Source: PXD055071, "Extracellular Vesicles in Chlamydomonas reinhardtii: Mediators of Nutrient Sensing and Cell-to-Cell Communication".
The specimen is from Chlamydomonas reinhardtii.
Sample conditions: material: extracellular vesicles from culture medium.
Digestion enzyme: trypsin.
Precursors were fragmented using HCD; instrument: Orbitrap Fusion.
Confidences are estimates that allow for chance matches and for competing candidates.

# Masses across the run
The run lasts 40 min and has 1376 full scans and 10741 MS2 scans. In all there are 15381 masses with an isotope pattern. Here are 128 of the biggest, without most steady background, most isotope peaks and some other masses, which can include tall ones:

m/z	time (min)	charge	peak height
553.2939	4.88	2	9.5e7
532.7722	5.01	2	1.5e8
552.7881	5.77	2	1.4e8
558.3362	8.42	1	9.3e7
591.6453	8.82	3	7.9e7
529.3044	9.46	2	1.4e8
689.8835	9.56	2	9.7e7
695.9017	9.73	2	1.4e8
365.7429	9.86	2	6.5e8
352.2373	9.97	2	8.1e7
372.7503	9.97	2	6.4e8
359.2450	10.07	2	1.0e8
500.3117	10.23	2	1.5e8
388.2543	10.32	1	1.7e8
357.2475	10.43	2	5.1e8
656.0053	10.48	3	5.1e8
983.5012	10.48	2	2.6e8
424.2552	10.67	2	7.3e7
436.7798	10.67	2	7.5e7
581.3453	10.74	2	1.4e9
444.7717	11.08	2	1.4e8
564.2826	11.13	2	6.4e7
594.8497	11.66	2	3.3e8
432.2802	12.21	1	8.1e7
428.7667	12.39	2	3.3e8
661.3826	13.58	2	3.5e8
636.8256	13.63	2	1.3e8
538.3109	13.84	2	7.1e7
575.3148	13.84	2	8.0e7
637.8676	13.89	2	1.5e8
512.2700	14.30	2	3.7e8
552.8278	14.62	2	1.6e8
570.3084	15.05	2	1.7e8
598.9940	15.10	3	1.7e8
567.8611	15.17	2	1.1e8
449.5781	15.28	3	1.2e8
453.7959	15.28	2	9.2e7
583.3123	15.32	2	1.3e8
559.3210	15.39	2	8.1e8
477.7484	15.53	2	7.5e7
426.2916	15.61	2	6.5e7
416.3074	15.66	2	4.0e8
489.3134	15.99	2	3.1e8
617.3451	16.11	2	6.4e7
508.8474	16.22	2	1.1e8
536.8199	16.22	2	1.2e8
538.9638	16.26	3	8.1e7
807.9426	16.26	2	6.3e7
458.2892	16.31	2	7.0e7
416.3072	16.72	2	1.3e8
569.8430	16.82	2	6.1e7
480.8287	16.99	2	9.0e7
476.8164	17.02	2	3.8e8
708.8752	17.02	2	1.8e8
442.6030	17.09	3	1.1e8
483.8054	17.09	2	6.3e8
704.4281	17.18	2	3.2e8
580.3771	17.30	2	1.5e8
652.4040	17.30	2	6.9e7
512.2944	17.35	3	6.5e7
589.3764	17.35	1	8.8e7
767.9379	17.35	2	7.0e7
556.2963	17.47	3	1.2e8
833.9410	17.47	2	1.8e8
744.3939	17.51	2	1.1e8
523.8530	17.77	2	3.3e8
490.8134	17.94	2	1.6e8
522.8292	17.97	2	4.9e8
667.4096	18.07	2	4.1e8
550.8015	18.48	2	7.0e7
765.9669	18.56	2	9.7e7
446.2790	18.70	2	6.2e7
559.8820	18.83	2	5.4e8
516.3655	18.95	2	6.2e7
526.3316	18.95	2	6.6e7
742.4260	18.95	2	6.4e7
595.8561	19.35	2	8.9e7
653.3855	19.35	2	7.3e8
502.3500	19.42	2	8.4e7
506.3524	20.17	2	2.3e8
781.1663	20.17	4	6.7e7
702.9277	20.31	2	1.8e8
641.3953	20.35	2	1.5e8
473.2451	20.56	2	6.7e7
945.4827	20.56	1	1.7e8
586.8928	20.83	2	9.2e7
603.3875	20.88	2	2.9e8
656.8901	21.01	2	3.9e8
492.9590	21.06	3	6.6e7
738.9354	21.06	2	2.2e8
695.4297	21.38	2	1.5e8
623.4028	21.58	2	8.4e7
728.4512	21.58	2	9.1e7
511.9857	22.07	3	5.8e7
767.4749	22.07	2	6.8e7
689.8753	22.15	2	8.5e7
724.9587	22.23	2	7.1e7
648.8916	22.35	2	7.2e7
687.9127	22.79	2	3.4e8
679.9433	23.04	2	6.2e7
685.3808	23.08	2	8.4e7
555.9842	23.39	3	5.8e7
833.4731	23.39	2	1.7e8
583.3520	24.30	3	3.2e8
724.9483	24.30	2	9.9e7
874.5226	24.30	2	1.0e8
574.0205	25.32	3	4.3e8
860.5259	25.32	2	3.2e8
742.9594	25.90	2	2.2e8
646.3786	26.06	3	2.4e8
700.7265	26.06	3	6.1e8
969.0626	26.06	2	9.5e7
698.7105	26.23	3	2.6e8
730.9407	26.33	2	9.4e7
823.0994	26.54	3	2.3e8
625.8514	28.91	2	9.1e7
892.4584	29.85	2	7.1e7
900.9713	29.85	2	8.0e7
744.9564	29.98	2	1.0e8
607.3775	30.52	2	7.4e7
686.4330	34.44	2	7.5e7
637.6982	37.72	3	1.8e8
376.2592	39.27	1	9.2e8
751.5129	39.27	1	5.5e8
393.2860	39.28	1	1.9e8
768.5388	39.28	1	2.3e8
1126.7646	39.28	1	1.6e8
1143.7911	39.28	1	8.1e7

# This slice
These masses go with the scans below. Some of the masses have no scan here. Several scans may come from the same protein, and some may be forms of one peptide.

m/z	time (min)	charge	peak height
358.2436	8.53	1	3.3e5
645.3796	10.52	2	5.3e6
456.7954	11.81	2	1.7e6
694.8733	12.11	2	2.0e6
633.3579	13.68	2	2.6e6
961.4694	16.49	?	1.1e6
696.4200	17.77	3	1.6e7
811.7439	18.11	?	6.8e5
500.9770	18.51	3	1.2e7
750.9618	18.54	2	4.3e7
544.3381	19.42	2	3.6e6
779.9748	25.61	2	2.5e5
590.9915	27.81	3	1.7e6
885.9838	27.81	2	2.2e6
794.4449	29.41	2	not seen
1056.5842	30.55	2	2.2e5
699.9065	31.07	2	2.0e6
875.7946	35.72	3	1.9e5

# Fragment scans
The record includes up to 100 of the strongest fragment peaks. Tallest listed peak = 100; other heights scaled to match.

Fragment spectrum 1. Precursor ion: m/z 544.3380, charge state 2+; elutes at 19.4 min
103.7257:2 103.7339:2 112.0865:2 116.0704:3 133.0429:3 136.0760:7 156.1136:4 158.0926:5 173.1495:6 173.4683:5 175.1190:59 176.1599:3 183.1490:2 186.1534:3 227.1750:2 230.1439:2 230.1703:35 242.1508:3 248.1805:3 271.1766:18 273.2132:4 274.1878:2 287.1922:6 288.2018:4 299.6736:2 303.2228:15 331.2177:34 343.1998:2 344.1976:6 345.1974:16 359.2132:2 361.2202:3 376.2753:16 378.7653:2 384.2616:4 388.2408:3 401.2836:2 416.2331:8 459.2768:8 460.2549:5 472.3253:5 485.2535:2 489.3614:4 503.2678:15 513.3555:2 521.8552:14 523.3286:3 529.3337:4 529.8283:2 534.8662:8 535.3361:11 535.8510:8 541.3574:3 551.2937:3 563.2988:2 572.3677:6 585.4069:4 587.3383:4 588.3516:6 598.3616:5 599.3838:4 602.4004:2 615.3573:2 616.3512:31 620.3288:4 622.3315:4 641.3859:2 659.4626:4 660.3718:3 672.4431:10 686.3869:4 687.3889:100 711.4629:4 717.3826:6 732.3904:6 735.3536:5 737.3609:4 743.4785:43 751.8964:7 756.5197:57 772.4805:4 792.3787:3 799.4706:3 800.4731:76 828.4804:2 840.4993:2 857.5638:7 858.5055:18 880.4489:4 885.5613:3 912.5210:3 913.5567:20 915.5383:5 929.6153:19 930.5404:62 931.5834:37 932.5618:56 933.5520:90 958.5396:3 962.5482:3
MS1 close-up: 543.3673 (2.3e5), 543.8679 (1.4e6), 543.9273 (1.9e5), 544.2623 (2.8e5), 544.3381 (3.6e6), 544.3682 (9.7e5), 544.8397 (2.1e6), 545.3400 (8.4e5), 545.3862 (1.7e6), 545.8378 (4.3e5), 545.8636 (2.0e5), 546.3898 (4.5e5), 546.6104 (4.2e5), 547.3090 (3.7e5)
Explained peaks:
mz,ion
175.1190,y1 +R
288.2018,y2 +I
401.2836,y3 +I
472.3253,y4 +A
585.4069,y5 +I
672.4431,y6 +S
743.4785,y7 +A
345.1974,b1 +[TMT6plex]-D
416.2331,b2 +A
503.2678,b3 +S
616.3512,b4 +I
687.3889,b5 +A
800.4731,b6 +I
913.5567,b7 +I
158.0926,y1-NH3
271.1766,y2-NH3
384.2616,y3-NH3
485.2535,b3-H2O
388.2408,a2
772.4805,a6
885.5613,a7
535.3361,precursor-H2O 2+
343.1998,internal ASIA
112.0865,Imm-R-NH3
230.1703,tag ion
Possible sequences:
1) [TMT6plex]-DASIAIIR - 99%
From: Carbamoyl phosphate synthase arginine-specific large chain, chloroplastic (CHLRE_08g358580v5, A0A2K3DGA4)

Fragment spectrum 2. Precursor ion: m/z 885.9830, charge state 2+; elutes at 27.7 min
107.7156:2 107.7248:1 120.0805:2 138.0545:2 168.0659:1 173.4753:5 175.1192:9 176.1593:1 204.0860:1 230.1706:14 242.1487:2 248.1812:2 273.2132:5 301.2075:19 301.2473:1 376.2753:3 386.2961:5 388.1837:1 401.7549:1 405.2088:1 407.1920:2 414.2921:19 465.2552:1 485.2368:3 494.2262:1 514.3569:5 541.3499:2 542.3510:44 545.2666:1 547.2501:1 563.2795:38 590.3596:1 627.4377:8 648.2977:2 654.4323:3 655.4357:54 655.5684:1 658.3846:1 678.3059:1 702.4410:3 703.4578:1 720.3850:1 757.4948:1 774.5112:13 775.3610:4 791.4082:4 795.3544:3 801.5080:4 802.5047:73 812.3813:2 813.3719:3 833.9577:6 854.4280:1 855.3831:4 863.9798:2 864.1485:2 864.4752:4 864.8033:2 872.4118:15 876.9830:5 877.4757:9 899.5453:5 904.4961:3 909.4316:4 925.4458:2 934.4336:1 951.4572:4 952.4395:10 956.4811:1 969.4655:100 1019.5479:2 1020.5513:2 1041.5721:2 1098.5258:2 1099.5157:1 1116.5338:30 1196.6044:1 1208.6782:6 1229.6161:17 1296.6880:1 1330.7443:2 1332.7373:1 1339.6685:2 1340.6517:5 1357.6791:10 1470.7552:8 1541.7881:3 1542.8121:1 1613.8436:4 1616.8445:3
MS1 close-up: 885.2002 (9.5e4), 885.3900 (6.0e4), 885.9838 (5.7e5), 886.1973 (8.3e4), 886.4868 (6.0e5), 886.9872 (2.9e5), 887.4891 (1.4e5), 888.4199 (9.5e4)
Explained peaks:
mz,ion
175.1192,y1 +R
405.2088,y3 +TE
563.2795,y5 +SA
678.3059,y6 +D
775.3610,y7 +P
388.1837,y7 2+
872.4118,y8 +P
969.4655,y9 +P
485.2368,y9 2+
1116.5338,y10 +F
1229.6161,y11 +L
1357.6791,y12 +Q
1470.7552,y13 +L
301.2075,b1 +[TMT6plex]-A
414.2921,b2 +L
542.3510,b3 +Q
655.4357,b4 +L
802.5047,b5 +F
545.2666,y5-H2O
855.3831,y8-NH3
951.4572,y9-H2O
952.4395,y9-NH3
1098.5258,y10-H2O
1099.5157,y10-NH3
1339.6685,y12-H2O
1340.6517,y12-NH3
273.2132,a1
386.2961,a2
514.3569,a3
627.4377,a4
774.5112,a5
876.9830,precursor-H2O 2+
877.4757,precursor-NH3 2+
242.1487,internal LQ
407.1920,internal PPPD
494.2262,internal PPPDS
120.0805,Imm-F
230.1706,tag ion
Possible sequences:
1) [TMT6plex]-ALQLFPPPDSATER - 99%
From: Clathrin adaptor alpha/beta/gamma-adaptin appendage Ig-like subdomain domain-containing protein (CHLRE_12g488850v5, A0A2K3D282)

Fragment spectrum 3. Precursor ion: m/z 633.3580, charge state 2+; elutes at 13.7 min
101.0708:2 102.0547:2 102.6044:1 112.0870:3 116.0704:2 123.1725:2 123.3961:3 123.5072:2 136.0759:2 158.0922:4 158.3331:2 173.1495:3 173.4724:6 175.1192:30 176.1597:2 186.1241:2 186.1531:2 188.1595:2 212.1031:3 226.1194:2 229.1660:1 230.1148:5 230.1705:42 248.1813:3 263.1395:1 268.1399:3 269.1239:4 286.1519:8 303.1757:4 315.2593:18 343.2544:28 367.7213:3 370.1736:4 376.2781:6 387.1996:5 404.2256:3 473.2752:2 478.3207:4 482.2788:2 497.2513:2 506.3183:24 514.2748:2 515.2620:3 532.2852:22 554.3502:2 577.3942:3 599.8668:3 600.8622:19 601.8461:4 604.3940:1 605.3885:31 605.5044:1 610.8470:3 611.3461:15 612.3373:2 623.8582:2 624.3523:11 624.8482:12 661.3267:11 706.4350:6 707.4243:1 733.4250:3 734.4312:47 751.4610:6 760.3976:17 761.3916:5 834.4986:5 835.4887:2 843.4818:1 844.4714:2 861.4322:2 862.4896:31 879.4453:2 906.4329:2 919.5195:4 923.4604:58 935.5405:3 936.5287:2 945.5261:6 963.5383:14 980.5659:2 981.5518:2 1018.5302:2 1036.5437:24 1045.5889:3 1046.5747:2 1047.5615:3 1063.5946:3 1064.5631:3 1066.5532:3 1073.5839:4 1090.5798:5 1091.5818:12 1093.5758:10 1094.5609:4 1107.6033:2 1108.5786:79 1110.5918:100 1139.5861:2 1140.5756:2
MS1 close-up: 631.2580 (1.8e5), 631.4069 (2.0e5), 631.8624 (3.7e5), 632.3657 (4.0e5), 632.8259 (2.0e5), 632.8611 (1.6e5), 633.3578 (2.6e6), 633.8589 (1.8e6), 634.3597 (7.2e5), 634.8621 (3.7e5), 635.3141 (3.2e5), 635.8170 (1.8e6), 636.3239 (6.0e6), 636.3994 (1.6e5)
Explained peaks:
mz,ion
175.1192,y1 +R
303.1757,y2 +Q
404.2256,y3 +T
532.2852,y4 +Q
661.3267,y5 +E
760.3976,y6 +V
923.4604,y7 +Y
343.2544,b1 +[TMT6plex]-L
506.3183,b2 +Y
605.3885,b3 +V
734.4312,b4 +E
862.4896,b5 +Q
963.5383,b6 +T
158.0922,y1-NH3
286.1519,y2-NH3
387.1996,y3-NH3
514.2748,y4-H2O
515.2620,y4-NH3
906.4329,y7-NH3
844.4714,b5-H2O
945.5261,b6-H2O
1073.5839,b7-H2O
315.2593,a1
478.3207,a2
577.3942,a3
706.4350,a4
834.4986,a5
935.5405,a6
624.3523,precursor-H2O 2+
624.8482,precursor-NH3 2+
212.1031,internal QT-H2O
230.1148,internal QT
263.1395,internal YV
101.0708,Imm-Q
102.0547,Imm-E
112.0870,Imm-R-NH3
136.0759,Imm-Y
230.1705,tag ion
Possible sequences:
1) [TMT6plex]-LYVEQTQR - 99%
From: Uncharacterized protein (CHLRE_17g741950v5, A0A2K3CRT2)

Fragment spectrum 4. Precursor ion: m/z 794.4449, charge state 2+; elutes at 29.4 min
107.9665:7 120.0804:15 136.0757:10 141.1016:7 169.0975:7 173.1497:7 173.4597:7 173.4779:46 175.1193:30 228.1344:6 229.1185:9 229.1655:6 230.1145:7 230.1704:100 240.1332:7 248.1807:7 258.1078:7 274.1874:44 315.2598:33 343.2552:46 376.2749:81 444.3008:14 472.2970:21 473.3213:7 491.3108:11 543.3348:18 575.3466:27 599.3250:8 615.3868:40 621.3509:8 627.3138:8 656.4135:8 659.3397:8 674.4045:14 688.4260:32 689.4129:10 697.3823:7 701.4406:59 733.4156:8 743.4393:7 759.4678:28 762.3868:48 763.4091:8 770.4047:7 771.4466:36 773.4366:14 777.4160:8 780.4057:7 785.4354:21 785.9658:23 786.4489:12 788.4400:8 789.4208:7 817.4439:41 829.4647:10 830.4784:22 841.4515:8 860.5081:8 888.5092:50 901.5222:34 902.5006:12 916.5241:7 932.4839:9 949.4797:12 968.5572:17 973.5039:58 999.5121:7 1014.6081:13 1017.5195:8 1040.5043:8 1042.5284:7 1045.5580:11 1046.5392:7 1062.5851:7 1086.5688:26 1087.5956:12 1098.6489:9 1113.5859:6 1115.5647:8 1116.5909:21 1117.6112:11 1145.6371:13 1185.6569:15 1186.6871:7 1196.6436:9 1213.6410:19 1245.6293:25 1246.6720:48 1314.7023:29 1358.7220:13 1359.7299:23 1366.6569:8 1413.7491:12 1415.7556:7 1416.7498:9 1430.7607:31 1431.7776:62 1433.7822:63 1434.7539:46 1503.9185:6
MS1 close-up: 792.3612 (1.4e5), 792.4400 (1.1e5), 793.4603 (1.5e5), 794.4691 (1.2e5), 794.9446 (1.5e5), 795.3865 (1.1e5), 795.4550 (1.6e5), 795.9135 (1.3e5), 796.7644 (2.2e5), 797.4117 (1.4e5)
Explained peaks:
mz,ion
175.1193,y1 +R
274.1874,y2 +V
615.3868,y5 +LVE
817.4439,y7 +SD
1045.5580,y9 +LD
1116.5909,y10 +A
1245.6293,y11 +E
343.2552,b1 +[TMT6plex]-L
472.2970,b2 +E
543.3348,b3 +A
656.4135,b4 +L
771.4466,b5 +D
973.5039,b7 +SD
1185.6569,b9 +LV
1314.7023,b10 +E
315.2598,a1
444.3008,a2
785.4354,precursor-H2O 2+
230.1704,tag ion
Possible sequences:
1) [TMT6plex]-LEALDSDLVEVR - 99%
From: ABC transporter domain-containing protein (CHLRE_01g023787v5, A0A2K3E6A7)

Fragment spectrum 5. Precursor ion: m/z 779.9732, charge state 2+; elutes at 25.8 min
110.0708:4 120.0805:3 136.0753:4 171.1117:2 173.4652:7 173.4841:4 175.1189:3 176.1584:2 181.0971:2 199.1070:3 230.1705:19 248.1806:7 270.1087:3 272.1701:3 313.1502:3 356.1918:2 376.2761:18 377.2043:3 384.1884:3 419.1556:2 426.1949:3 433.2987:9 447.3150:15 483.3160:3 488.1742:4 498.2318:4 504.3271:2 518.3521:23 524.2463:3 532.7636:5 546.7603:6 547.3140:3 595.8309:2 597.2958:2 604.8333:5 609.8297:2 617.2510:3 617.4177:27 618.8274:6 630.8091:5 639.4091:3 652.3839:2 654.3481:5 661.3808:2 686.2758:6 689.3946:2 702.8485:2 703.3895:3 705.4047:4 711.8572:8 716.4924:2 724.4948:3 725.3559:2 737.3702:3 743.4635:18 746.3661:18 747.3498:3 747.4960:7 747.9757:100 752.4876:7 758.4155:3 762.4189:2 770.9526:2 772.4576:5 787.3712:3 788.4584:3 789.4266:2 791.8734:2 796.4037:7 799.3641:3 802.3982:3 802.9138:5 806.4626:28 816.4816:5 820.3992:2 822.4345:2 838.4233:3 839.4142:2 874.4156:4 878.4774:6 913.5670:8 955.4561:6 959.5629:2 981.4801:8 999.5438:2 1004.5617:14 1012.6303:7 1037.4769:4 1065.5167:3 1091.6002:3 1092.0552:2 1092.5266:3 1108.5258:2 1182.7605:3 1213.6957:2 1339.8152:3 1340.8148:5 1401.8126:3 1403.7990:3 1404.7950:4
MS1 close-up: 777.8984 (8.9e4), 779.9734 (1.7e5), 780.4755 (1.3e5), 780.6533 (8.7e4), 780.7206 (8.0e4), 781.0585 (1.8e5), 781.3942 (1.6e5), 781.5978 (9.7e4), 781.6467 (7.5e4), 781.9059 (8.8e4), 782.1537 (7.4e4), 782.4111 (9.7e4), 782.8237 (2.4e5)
Explained peaks:
mz,ion
376.2761,y1 +K[TMT6plex]
433.2987,y2 +G
743.4635,y5 +PNV
913.5670,y7 +GL
1012.6303,y8 +V
1182.7605,y10 +GI
377.2043,b1 +[TMT6plex]-M[Oxidation]
547.3140,b3 +GI
703.3895,b5 +VG
816.4816,b6 +L
483.3160,b3-CH4SO
752.4876,b6-CH4SO
747.9757,precursor-CH4SO 2+
770.9526,precursor-H2O 2+
230.1705,tag ion
Possible sequences:
1) [TMT6plex]-M[Oxidation]GIVGLPNVGK[TMT6plex] - 90%
From: Obg-like ATPase 1 (CHLRE_02g083600v5, A8I882)

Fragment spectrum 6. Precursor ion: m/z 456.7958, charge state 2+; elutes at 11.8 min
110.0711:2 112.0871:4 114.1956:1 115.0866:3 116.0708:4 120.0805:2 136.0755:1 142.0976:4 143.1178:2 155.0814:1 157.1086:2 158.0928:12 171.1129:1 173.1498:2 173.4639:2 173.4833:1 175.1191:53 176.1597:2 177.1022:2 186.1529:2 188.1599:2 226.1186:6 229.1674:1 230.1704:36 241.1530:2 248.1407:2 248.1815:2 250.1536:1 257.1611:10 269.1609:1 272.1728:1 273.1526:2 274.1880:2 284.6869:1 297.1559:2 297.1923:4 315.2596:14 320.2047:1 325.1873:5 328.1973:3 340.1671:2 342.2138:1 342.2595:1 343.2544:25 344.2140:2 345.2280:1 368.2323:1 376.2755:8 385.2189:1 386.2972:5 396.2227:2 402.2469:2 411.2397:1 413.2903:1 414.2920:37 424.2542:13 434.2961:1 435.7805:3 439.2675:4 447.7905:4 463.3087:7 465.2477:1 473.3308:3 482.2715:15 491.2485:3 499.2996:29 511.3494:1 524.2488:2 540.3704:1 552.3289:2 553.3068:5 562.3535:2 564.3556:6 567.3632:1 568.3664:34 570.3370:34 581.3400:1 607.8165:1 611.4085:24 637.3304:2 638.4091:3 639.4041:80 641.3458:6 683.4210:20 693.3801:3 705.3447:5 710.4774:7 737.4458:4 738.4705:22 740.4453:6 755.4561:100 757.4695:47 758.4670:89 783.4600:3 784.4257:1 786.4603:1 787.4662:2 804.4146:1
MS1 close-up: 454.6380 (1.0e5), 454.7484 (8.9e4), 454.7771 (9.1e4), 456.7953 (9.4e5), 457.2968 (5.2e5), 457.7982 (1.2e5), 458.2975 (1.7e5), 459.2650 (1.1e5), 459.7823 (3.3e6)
Explained peaks:
mz,ion
175.1191,y1 +R
274.1880,y2 +V
345.2280,y3 +A
402.2469,y4 +G
499.2996,y5 +P
250.1536,y5 2+
570.3370,y6 +A
343.2544,b1 +[TMT6plex]-L
414.2920,b2 +A
511.3494,b3 +P
568.3664,b4 +G
639.4041,b5 +A
738.4705,b6 +V
157.1086,y1-H2O
158.0928,y1-NH3
257.1611,y2-NH3
328.1973,y3-NH3
385.2189,y4-NH3
482.2715,y5-NH3
553.3068,y6-NH3
315.2596,a1
386.2972,a2
540.3704,a4
611.4085,a5
710.4774,a6
447.7905,precursor-H2O 2+
143.1178,internal AV-CO
155.0814,internal PG
171.1129,internal AV
226.1186,internal APG
297.1559,internal APGA
325.1873,internal PGAV
112.0871,Imm-R-NH3
230.1704,tag ion
Possible sequences:
1) [TMT6plex]-LAPGAVR - 99%
From: EGF-like domain-containing protein (CHLRE_08g379800v5, A0A2K3DHY6)

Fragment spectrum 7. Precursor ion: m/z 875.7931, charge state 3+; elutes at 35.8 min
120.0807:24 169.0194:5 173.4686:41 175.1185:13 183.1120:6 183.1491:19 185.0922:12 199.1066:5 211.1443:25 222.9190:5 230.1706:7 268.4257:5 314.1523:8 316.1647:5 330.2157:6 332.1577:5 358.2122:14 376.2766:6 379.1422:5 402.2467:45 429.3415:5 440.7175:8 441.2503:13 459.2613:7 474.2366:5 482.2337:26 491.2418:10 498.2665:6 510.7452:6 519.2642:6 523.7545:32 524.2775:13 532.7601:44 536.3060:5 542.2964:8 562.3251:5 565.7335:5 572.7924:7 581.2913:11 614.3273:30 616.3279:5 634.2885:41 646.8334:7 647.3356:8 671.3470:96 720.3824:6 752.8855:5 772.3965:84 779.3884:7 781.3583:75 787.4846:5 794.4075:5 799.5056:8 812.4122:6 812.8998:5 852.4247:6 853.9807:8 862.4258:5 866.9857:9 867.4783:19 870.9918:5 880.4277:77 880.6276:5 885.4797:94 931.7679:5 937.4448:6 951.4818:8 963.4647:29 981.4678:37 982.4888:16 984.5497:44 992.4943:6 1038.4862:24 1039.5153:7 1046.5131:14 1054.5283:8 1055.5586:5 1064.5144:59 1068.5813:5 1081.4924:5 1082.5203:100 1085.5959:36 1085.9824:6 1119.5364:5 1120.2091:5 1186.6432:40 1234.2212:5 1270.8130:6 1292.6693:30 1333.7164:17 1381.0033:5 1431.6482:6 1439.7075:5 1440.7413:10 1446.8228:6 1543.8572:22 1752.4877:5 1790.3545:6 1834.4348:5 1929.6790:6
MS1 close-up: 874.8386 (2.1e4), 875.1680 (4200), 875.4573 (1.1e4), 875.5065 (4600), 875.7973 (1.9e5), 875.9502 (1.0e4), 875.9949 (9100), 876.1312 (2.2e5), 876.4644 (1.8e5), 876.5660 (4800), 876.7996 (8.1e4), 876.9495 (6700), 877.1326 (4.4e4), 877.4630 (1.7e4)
Explained peaks:
mz,ion
175.1185,y1 +R
402.2467,y4 +GVA
614.3273,y6 +PD
671.3470,y7 +G
772.3965,y8 +T
885.4797,y9 +L
984.5497,y10 +V
1085.5959,y11 +T
1186.6432,y12 +T
1333.7164,y13 +F
1543.8572,y15 +PL
519.2642,b3 +[TMT6plex]-SSD
634.2885,b4 +D
781.3583,b5 +F
880.4277,b6 +V
981.4678,b7 +T
1082.5203,b8 +T
1292.6693,b10 +PL
867.4783,y9-H2O
1068.5813,y11-NH3
862.4258,b6-H2O
963.4647,b7-H2O
1064.5144,b8-H2O
1054.5283,a8
183.1491,internal PL-CO
199.1066,internal TP
211.1443,internal PL
358.2122,internal PLF
459.2613,internal TPLF
120.0807,Imm-F
230.1706,tag ion
Possible sequences:
1) [TMT6plex]-SSDDFVTTPLFTTVLTGPDGVAR - 99%
From: EGF-like domain-containing protein (CHLRE_08g379800v5, A0A2K3DHY6)

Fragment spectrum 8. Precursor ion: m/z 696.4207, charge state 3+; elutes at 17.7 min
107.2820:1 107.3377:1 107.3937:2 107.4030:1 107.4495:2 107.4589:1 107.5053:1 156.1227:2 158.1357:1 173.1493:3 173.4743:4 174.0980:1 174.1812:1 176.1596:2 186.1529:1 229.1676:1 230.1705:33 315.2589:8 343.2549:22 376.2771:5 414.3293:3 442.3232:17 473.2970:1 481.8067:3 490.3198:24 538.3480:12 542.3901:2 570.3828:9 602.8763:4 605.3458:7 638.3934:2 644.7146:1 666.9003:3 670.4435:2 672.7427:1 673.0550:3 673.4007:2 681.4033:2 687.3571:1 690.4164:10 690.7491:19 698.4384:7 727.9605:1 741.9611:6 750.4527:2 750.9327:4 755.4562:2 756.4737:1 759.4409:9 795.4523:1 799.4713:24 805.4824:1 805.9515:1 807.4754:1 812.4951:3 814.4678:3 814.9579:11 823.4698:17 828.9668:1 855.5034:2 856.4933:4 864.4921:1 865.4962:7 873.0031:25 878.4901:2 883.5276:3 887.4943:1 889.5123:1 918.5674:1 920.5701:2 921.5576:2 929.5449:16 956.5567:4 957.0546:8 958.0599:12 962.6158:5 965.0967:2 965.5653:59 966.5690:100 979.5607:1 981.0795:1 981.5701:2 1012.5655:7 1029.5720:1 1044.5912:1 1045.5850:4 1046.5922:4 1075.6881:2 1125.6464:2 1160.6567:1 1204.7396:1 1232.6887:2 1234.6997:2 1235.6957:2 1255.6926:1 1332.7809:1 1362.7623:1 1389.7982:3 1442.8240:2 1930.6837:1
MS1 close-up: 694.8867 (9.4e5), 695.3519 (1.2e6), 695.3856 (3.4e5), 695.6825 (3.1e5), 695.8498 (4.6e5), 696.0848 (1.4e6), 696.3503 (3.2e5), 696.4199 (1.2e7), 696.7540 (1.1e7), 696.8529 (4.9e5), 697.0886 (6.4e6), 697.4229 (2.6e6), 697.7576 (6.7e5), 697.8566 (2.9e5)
Explained peaks:
mz,ion
376.2771,y1 +K[TMT6plex]
490.3198,y2 +N
605.3458,y3 +D
962.6158,y4 +K[TMT6plex]
481.8067,y4 2+
1075.6881,y5 +L
538.3480,y5 2+
1204.7396,y6 +E
602.8763,y6 2+
638.3934,y7 2+ +A
1332.7809,y8 +G
666.9003,y8 2+
1389.7982,y9 +G
759.4409,y10 2+ +Q
823.4698,y11 2+ +Q
873.0031,y12 2+ +V
343.2549,b1 +[TMT6plex]-L
442.3232,b2 +V
570.3828,b3 +Q
698.4384,b4 +Q
755.4562,b5 +G
812.4951,b6 +G
883.5276,b7 +A
1012.5655,b8 +E
1125.6464,b9 +L
741.9611,b10 2+ +K[TMT6plex]
799.4713,b11 2+ +D
856.4933,b12 2+ +N
473.2970,y2-NH3
750.9327,y10-NH3 2+
814.4678,y11-H2O 2+
814.9579,y11-NH3 2+
864.4921,y12-NH3 2+
795.4523,b6-NH3
315.2589,a1
414.3293,a2
542.3901,a3
670.4435,a4
690.4164,precursor-H2O 3+
690.7491,precursor-NH3 3+
230.1705,tag ion
Possible sequences:
1) [TMT6plex]-LVQQGGAELK[TMT6plex]DNK[TMT6plex] - 99%
From: Uncharacterized protein (CHLRE_02g145900v5, A8J0X1)

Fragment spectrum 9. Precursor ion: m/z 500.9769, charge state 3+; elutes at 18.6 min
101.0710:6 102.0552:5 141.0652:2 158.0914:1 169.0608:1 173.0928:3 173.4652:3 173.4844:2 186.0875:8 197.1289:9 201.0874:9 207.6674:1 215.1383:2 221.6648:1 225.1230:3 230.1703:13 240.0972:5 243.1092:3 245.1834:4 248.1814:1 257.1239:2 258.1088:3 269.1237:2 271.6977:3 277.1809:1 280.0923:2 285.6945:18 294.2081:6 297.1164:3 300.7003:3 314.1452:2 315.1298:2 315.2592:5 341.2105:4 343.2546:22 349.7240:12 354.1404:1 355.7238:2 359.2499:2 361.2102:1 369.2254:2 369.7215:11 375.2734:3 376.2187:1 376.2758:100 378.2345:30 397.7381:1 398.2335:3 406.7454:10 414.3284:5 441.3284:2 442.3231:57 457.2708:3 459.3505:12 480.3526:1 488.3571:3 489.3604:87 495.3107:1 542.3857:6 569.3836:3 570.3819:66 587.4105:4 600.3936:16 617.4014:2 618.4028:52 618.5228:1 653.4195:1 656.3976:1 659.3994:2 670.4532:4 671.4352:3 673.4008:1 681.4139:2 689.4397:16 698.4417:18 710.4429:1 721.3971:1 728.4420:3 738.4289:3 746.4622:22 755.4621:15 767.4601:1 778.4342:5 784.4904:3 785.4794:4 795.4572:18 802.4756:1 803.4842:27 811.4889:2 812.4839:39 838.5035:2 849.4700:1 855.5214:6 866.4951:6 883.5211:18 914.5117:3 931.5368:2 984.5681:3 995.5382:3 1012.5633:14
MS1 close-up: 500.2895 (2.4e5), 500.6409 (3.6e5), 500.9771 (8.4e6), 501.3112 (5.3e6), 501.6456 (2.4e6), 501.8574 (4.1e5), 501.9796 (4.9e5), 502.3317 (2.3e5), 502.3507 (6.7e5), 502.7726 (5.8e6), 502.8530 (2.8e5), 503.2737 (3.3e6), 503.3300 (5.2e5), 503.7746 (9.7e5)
Compared with scan 8, the neutral mass is about 586.33 Da lighter. The peaks in common include that scan's b2, b3, b4, b5, b6, b7, b8 and y1. Shifted by that mass, divided by the ion's charge: that scan's y5 to 489.3604 (y2 here), y5 2+ to 245.1834 (y2 2+ here), y6 to 618.4028 (y3 here), y8 to 746.4622 (y5 here), y9 to 803.4842 (y6 here).
Explained peaks:
mz,ion
376.2758,y1 +K[TMT6plex]
489.3604,y2 +L
245.1834,y2 2+
618.4028,y3 +E
689.4397,y4 +A
746.4622,y5 +G
803.4842,y6 +G
931.5368,y7 +Q
343.2546,b1 +[TMT6plex]-L
442.3231,b2 +V
570.3819,b3 +Q
698.4417,b4 +Q
755.4621,b5 +G
812.4839,b6 +G
883.5211,b7 +A
1012.5633,b8 +E
359.2499,y1-NH3
600.3936,y3-H2O
300.7003,y3-H2O 2+
671.4352,y4-H2O
785.4794,y6-H2O
914.5117,y7-NH3
457.2708,y7-H2O 2+
681.4139,b4-NH3
738.4289,b5-NH3
795.4572,b6-NH3
866.4951,b7-NH3
995.5382,b8-NH3
315.2592,a1
414.3284,a2
542.3857,a3
784.4904,a6
855.5214,a7
984.5681,a8
158.0914,internal QG-CO
173.0928,internal AE-CO
186.0875,internal QG
201.0874,internal AE
240.0972,internal GAE-H2O
243.1092,internal QGG
257.1239,internal QQ
258.1088,internal GAE
314.1452,internal QQG
315.1298,internal GGAE
101.0710,Imm-Q
102.0552,Imm-E
230.1703,tag ion
Possible sequences:
1) [TMT6plex]-LVQQGGAELK[TMT6plex] - 99%
From: Uncharacterized protein (CHLRE_02g145900v5, A8J0X1)

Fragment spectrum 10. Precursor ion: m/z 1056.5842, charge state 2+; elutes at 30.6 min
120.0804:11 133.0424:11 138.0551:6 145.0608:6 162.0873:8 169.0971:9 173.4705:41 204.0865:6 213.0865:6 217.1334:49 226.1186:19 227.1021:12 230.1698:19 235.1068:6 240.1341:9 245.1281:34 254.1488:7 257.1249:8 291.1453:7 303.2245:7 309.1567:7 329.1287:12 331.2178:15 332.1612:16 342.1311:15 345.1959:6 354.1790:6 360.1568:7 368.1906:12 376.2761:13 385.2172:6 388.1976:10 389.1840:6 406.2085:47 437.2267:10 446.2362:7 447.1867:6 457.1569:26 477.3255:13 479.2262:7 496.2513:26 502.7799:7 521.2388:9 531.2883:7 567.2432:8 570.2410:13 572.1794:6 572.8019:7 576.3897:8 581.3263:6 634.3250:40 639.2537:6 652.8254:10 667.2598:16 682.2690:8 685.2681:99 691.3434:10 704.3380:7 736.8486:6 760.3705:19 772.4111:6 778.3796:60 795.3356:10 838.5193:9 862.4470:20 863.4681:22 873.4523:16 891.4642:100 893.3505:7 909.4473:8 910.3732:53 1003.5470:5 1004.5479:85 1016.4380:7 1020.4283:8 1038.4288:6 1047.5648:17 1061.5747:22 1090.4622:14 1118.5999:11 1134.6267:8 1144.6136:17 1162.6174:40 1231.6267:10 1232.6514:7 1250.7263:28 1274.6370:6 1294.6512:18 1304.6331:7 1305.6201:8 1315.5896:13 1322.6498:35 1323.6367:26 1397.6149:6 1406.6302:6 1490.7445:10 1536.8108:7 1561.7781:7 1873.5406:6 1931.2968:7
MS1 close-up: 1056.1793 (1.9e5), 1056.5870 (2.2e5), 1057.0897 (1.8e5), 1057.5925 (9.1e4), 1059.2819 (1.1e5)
Explained peaks:
mz,ion
376.2761,y1 +K[TMT6plex]
477.3255,y2 +T
576.3897,y3 +V
838.5193,y5 +YV
1250.7263,y9
891.4642,y14 2+
331.2178,b1 +[TMT6plex]-T
862.4470,b6
1274.6370,b10
303.2245,a1
1047.5648,precursor-H2O 2+
120.0804,Imm-F
230.1698,tag ion
Possible sequences:
1) [TMT6plex]-TPASFEPSIDYVVTK[TMT6plex] - 90%
From: Carbamoyl phosphate synthase arginine-specific large chain, chloroplastic (CHLRE_08g358580v5, A0A2K3DGA4)

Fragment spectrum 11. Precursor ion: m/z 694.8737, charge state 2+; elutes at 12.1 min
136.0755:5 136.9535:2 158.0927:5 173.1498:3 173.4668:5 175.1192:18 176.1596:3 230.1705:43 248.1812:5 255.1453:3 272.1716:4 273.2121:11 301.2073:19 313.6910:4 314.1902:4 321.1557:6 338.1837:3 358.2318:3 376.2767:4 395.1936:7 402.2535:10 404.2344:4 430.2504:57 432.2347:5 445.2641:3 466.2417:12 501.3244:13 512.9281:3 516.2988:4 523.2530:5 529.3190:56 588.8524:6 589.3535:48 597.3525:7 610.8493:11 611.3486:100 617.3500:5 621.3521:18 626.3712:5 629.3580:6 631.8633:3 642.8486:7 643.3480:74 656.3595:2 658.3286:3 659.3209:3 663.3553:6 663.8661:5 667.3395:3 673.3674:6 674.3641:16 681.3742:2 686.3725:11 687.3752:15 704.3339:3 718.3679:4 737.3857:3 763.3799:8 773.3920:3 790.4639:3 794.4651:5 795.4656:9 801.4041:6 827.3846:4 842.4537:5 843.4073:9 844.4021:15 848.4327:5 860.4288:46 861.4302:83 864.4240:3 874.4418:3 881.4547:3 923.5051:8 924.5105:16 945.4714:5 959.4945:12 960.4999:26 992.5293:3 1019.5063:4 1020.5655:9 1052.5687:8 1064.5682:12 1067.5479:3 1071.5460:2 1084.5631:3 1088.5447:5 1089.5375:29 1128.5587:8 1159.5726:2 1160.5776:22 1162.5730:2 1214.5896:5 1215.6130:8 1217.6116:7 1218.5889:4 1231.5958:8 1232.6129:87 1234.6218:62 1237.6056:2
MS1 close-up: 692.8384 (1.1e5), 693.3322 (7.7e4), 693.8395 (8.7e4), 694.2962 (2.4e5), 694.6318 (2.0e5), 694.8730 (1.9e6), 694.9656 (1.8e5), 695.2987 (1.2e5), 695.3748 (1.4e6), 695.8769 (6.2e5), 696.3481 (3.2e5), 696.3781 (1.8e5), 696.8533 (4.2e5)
Explained peaks:
mz,ion
175.1192,y1 +R
338.1837,y2 +Y
466.2417,y3 +Q
763.3799,y6 +PAE
860.4288,y7 +P
959.4945,y8 +V
1088.5447,y9 +E
301.2073,b1 +[TMT6plex]-A
430.2504,b2 +E
529.3190,b3 +V
626.3712,b4 +P
794.4651,b6 +PA
923.5051,b7 +E
158.0927,y1-NH3
321.1557,y2-NH3
843.4073,y7-NH3
273.2121,a1
402.2535,a2
501.3244,a3
395.1936,internal PPAE
523.2530,internal PPAEQ
136.0755,Imm-Y
230.1705,tag ion
Possible sequences:
1) [TMT6plex]-AEVPPAEQYR - 99%
From: Clathrin adaptor alpha/beta/gamma-adaptin appendage Ig-like subdomain domain-containing protein (CHLRE_12g488850v5, A0A2K3D282)

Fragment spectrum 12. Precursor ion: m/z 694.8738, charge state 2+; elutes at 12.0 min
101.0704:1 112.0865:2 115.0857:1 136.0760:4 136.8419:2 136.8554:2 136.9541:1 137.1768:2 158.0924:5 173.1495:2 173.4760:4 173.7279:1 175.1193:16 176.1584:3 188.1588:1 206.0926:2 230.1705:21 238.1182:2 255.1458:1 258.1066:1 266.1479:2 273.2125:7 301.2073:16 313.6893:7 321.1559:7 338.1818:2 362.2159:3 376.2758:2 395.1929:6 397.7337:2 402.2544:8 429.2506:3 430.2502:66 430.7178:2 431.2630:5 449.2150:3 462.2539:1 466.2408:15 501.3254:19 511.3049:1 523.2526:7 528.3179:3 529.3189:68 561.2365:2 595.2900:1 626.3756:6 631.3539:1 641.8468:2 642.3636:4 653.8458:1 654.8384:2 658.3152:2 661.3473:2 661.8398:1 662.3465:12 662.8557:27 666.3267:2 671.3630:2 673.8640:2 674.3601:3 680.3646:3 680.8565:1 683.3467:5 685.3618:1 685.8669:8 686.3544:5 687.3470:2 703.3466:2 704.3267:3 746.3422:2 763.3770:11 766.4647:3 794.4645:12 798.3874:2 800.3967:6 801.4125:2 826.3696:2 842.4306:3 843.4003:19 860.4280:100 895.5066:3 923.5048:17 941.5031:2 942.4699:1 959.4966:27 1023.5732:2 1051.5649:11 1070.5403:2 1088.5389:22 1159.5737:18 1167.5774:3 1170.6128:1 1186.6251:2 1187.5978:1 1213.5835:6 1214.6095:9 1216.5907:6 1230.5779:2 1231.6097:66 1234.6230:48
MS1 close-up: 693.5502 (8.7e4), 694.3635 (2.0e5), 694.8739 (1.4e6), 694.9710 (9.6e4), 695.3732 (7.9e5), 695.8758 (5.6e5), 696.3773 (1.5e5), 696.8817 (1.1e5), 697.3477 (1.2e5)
The same precursor as scan 11 and at about the same time. Shared peaks include scan 11's b7, y1, y2, y3, y6, y7, y8 and y9.
Explained peaks:
mz,ion
175.1193,y1 +R
338.1818,y2 +Y
466.2408,y3 +Q
595.2900,y4 +E
666.3267,y5 +A
763.3770,y6 +P
860.4280,y7 +P
430.7178,y7 2+
959.4966,y8 +V
1088.5389,y9 +E
301.2073,b1 +[TMT6plex]-A
430.2502,b2 +E
529.3189,b3 +V
626.3756,b4 +P
794.4645,b6 +PA
923.5048,b7 +E
1051.5649,b8 +Q
158.0924,y1-NH3
321.1559,y2-NH3
449.2150,y3-NH3
746.3422,y6-NH3
843.4003,y7-NH3
942.4699,y8-NH3
1070.5403,y9-H2O
511.3049,b3-H2O
273.2125,a1
402.2544,a2
501.3254,a3
766.4647,a6
895.5066,a7
1023.5732,a8
685.8669,precursor-H2O 2+
686.3544,precursor-NH3 2+
258.1066,internal EQ
395.1929,internal PPAE
523.2526,internal PPAEQ
101.0704,Imm-Q
112.0865,Imm-R-NH3
136.0760,Imm-Y
230.1705,tag ion
Possible sequences:
1) [TMT6plex]-AEVPPAEQYR - 99%
From: Clathrin adaptor alpha/beta/gamma-adaptin appendage Ig-like subdomain domain-containing protein (CHLRE_12g488850v5, A0A2K3D282)

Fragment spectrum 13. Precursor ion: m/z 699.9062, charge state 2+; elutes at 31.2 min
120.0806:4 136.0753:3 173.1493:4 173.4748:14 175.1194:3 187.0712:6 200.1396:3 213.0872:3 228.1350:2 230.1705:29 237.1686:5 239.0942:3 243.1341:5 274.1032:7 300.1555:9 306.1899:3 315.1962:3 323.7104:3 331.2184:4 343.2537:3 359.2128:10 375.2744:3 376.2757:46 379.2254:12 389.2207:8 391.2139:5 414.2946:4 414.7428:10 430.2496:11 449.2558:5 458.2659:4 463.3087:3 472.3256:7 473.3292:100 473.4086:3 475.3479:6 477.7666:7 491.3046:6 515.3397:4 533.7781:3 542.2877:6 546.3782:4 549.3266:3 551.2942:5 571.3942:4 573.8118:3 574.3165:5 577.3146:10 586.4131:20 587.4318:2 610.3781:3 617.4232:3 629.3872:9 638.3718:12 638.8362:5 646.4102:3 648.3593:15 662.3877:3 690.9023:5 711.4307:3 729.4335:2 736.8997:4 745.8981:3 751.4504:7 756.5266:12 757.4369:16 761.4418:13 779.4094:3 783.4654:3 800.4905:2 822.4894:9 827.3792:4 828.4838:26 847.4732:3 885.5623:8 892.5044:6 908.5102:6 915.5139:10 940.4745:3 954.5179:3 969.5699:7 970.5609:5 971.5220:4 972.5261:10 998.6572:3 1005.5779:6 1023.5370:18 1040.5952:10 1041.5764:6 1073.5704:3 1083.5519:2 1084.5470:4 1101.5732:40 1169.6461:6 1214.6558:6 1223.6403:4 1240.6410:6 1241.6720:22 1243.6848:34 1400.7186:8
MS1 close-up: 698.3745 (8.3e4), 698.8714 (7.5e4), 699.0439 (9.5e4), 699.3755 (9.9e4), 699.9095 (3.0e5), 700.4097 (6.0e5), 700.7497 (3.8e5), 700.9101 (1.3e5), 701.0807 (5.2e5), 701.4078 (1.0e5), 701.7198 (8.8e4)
Explained peaks:
mz,ion
376.2757,y1 +K[TMT6plex]
491.3046,y2 +D
638.3718,y3 +F
751.4504,y4 +L
822.4894,y5 +A
969.5699,y6 +F
1040.5952,y7 +A
359.2128,b1 +[TMT6plex]-E
430.2496,b2 +A
577.3146,b3 +F
648.3593,b4 +A
761.4418,b5 +L
908.5102,b6 +F
1023.5370,b7 +D
331.2184,a1
549.3266,a3
690.9023,precursor-H2O 2+
120.0806,Imm-F
230.1705,tag ion
Possible sequences:
1) [TMT6plex]-EAFALFDK[TMT6plex] - 99%
From: Calmodulin (P04352)
Likely also present: [TMT6plex]-LATNQASGELEGLLPK[TMT6plex] (3+, m/z 700.41): b2 414.2946, y2 473.3292, b3 515.3397, y3 586.4131, b5 757.4369, b6 828.4838, y6 885.5623, b7 915.5139, b8 972.5261, b9 1101.5732, b10 1214.6558, b12 1400.7186

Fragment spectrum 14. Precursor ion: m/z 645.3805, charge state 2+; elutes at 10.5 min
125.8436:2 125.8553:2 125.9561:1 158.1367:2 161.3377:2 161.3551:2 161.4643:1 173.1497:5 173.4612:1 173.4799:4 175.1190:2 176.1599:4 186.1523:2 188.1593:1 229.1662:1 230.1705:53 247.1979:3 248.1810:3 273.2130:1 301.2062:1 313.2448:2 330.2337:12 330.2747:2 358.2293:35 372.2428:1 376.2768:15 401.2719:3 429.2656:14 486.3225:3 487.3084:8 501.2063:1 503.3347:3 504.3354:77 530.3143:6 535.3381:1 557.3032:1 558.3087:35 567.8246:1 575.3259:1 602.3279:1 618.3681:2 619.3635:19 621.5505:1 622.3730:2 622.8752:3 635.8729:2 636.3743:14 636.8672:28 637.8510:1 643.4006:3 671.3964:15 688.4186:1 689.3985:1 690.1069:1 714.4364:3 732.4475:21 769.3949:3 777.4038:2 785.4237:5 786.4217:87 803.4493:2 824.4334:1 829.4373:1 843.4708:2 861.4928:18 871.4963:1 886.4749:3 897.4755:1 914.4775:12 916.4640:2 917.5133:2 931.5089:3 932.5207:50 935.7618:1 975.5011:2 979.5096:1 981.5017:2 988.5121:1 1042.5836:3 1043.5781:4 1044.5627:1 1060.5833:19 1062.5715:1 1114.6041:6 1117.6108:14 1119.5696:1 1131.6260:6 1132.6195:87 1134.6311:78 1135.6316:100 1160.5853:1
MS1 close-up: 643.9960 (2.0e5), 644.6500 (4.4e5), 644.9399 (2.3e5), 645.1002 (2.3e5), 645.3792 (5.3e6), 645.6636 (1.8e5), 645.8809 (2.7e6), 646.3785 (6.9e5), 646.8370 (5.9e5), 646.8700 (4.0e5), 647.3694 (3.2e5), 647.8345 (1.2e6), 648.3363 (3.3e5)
Explained peaks:
mz,ion
376.2768,y1 +K[TMT6plex]
504.3354,y2 +Q
619.3635,y3 +D
732.4475,y4 +I
861.4928,y5 +E
932.5207,y6 +A
358.2293,b1 +[TMT6plex]-Q
429.2656,b2 +A
558.3087,b3 +E
671.3964,b4 +I
786.4217,b5 +D
914.4775,b6 +Q
486.3225,y2-H2O
487.3084,y2-NH3
714.4364,y4-H2O
843.4708,y5-H2O
769.3949,b5-NH3
330.2337,a1
401.2719,a2
530.3143,a3
643.4006,a4
636.3743,precursor-H2O 2+
636.8672,precursor-NH3 2+
230.1705,tag ion
Possible sequences:
1) [TMT6plex]-QAEIDQK[TMT6plex] - 99%
From: phosphopyruvate hydratase (CHLRE_12g513200v5, A8JH98)

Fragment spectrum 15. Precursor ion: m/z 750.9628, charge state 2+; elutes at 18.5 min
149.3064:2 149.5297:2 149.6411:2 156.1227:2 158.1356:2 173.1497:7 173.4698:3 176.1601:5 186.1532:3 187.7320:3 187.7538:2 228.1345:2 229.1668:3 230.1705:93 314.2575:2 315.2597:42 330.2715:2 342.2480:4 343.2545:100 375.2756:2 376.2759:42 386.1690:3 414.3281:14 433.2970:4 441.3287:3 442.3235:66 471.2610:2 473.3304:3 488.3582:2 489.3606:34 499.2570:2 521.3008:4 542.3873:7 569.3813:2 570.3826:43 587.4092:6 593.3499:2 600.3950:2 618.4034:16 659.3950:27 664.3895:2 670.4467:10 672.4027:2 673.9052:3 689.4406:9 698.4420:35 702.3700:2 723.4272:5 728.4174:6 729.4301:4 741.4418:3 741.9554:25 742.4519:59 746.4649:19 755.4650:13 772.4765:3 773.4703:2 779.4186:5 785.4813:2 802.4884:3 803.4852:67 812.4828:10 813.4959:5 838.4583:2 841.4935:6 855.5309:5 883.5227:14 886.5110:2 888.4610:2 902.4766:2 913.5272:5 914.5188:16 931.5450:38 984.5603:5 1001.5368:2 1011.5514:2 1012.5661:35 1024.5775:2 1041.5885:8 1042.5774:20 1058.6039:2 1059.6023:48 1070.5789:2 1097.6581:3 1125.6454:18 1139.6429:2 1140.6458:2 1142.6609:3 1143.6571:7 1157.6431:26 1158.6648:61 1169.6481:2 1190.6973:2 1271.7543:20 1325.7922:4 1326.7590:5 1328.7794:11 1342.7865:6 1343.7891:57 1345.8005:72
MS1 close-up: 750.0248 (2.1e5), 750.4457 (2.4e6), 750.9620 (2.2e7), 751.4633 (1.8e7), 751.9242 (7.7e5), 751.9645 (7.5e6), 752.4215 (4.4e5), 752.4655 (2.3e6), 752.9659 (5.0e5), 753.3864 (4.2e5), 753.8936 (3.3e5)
Same neutral mass as scan 9, at another charge and at about the same time. The peaks in common include that scan's b8, y1, y2, y3, y4, y5, y6 and y7.
Explained peaks:
mz,ion
376.2759,y1 +K[TMT6plex]
489.3606,y2 +L
618.4034,y3 +E
689.4406,y4 +A
746.4649,y5 +G
803.4852,y6 +G
931.5450,y7 +Q
1059.6023,y8 +Q
1158.6648,y9 +V
343.2545,b1 +[TMT6plex]-L
442.3235,b2 +V
570.3826,b3 +Q
698.4420,b4 +Q
755.4650,b5 +G
812.4828,b6 +G
883.5227,b7 +A
1012.5661,b8 +E
1125.6454,b9 +L
600.3950,y3-H2O
729.4301,y5-NH3
913.5272,y7-H2O
914.5188,y7-NH3
1041.5885,y8-H2O
1042.5774,y8-NH3
521.3008,y8-H2O 2+
315.2597,a1
414.3281,a2
542.3873,a3
670.4467,a4
855.5309,a7
1097.6581,a9
741.9554,precursor-H2O 2+
742.4519,precursor-NH3 2+
228.1345,internal VQ
230.1705,tag ion
Possible sequences:
1) [TMT6plex]-LVQQGGAELK[TMT6plex] - 99%
From: Uncharacterized protein (CHLRE_02g145900v5, A8J0X1)

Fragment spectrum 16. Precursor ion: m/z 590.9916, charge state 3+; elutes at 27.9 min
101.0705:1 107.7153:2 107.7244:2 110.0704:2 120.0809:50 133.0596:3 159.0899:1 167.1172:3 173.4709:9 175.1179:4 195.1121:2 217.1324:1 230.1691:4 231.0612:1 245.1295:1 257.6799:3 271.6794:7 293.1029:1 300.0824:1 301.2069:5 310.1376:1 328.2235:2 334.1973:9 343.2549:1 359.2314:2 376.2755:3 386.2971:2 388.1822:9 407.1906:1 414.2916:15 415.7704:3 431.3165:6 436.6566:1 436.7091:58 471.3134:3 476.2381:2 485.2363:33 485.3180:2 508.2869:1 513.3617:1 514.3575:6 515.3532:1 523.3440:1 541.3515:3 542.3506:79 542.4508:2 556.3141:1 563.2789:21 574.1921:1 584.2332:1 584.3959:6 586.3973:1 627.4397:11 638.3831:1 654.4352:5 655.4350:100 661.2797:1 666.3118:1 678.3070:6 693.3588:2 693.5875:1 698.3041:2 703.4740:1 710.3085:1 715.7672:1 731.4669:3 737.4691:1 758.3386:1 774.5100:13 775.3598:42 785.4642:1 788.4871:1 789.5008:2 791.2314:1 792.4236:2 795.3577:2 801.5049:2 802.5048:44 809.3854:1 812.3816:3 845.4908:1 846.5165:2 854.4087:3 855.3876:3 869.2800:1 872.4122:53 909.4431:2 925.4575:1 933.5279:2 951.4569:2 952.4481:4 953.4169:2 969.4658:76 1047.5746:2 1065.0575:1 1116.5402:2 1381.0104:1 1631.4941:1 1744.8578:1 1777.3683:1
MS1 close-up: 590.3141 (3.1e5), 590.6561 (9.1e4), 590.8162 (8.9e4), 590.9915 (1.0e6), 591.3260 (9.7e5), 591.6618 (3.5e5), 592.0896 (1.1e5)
The same neutral mass as scan 2, in a different charge state and at about the same time. Recurring here: scan 2's y5, y6, y7, y7 2+, y8, y9, y9 2+ and y10.
Explained peaks:
mz,ion
175.1179,y1 +R
563.2789,y5
678.3070,y6 +D
775.3598,y7 +P
388.1822,y7 2+
872.4122,y8 +P
436.7091,y8 2+
969.4658,y9 +P
485.2363,y9 2+
1116.5402,y10 +F
301.2069,b1 +[TMT6plex]-A
414.2916,b2 +L
542.3506,b3 +Q
655.4350,b4 +L
802.5048,b5 +F
661.2797,y6-NH3
758.3386,y7-NH3
854.4087,y8-H2O
855.3876,y8-NH3
951.4569,y9-H2O
386.2971,a2
514.3575,a3
627.4397,a4
774.5100,a5
167.1172,internal PP-CO
195.1121,internal PP
217.1324,internal FP-CO
245.1295,internal FP
310.1376,internal PPD
407.1906,internal PPPD
101.0705,Imm-Q
120.0809,Imm-F
230.1691,tag ion
Possible sequences:
1) [TMT6plex]-ALQLFPPPDSATER - 99%
From: Clathrin adaptor alpha/beta/gamma-adaptin appendage Ig-like subdomain domain-containing protein (CHLRE_12g488850v5, A0A2K3D282)

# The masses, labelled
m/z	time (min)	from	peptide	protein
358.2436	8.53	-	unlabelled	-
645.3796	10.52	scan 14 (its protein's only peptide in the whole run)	[TMT6plex]-QAEIDQK[TMT6plex]	phosphopyruvate hydratase (A8JH98) (rests on one peptide)
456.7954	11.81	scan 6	[TMT6plex]-LAPGAVR	EGF-like domain-containing protein (A0A2K3DHY6)
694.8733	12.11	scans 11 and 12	[TMT6plex]-AEVPPAEQYR	Clathrin adaptor alpha/beta/gamma-adaptin appendage Ig-like subdomain domain-containing protein (A0A2K3D282)
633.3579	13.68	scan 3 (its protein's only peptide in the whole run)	[TMT6plex]-LYVEQTQR	Uncharacterized protein (A0A2K3CRT2) (rests on one peptide)
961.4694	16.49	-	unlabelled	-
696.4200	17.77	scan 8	[TMT6plex]-LVQQGGAELK[TMT6plex]DNK[TMT6plex]	Uncharacterized protein (A8J0X1)
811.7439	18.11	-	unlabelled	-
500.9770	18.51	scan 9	[TMT6plex]-LVQQGGAELK[TMT6plex]	Uncharacterized protein (A8J0X1)
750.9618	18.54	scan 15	[TMT6plex]-LVQQGGAELK[TMT6plex]	Uncharacterized protein (A8J0X1)
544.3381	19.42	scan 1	[TMT6plex]-DASIAIIR	Carbamoyl phosphate synthase arginine-specific large chain, chloroplastic (A0A2K3DGA4)
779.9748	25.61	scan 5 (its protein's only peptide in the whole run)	[TMT6plex]-M[Oxidation]GIVGLPNVGK[TMT6plex]	Obg-like ATPase 1 (A8I882) (rests on one peptide)
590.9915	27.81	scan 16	[TMT6plex]-ALQLFPPPDSATER	Clathrin adaptor alpha/beta/gamma-adaptin appendage Ig-like subdomain domain-containing protein (A0A2K3D282)
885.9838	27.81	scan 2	[TMT6plex]-ALQLFPPPDSATER	Clathrin adaptor alpha/beta/gamma-adaptin appendage Ig-like subdomain domain-containing protein (A0A2K3D282)
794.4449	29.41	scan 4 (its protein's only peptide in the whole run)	[TMT6plex]-LEALDSDLVEVR	ABC transporter domain-containing protein (A0A2K3E6A7) (rests on one peptide)
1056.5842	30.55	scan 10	[TMT6plex]-TPASFEPSIDYVVTK[TMT6plex]	Carbamoyl phosphate synthase arginine-specific large chain, chloroplastic (A0A2K3DGA4)
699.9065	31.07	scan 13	[TMT6plex]-EAFALFDK[TMT6plex]	Calmodulin (P04352)
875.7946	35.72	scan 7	[TMT6plex]-SSDDFVTTPLFTTVLTGPDGVAR	EGF-like domain-containing protein (A0A2K3DHY6)

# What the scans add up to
- Scans 1 and 10: 2 peptides of Carbamoyl phosphate synthase arginine-specific large chain, chloroplastic (CHLRE_08g358580v5, A0A2K3DGA4). These scans cover residues 347-354 and 424-438 of its 1177 residues.
- Scans 2, 11, 12 and 16: 2 peptides of Clathrin adaptor alpha/beta/gamma-adaptin appendage Ig-like subdomain domain-containing protein (CHLRE_12g488850v5, A0A2K3D282). These scans cover residues 266-279 and 531-540 of its 1162 residues.
- Scans 6 and 7: 2 peptides of EGF-like domain-containing protein (CHLRE_08g379800v5, A0A2K3DHY6). These scans cover residues 1399-1405 and 1513-1535 of its 2377 residues.
- Scans 8, 9 and 15: 2 peptides of Uncharacterized protein (CHLRE_02g145900v5, A8J0X1). These scans cover residues 119-131 of its 254 residues.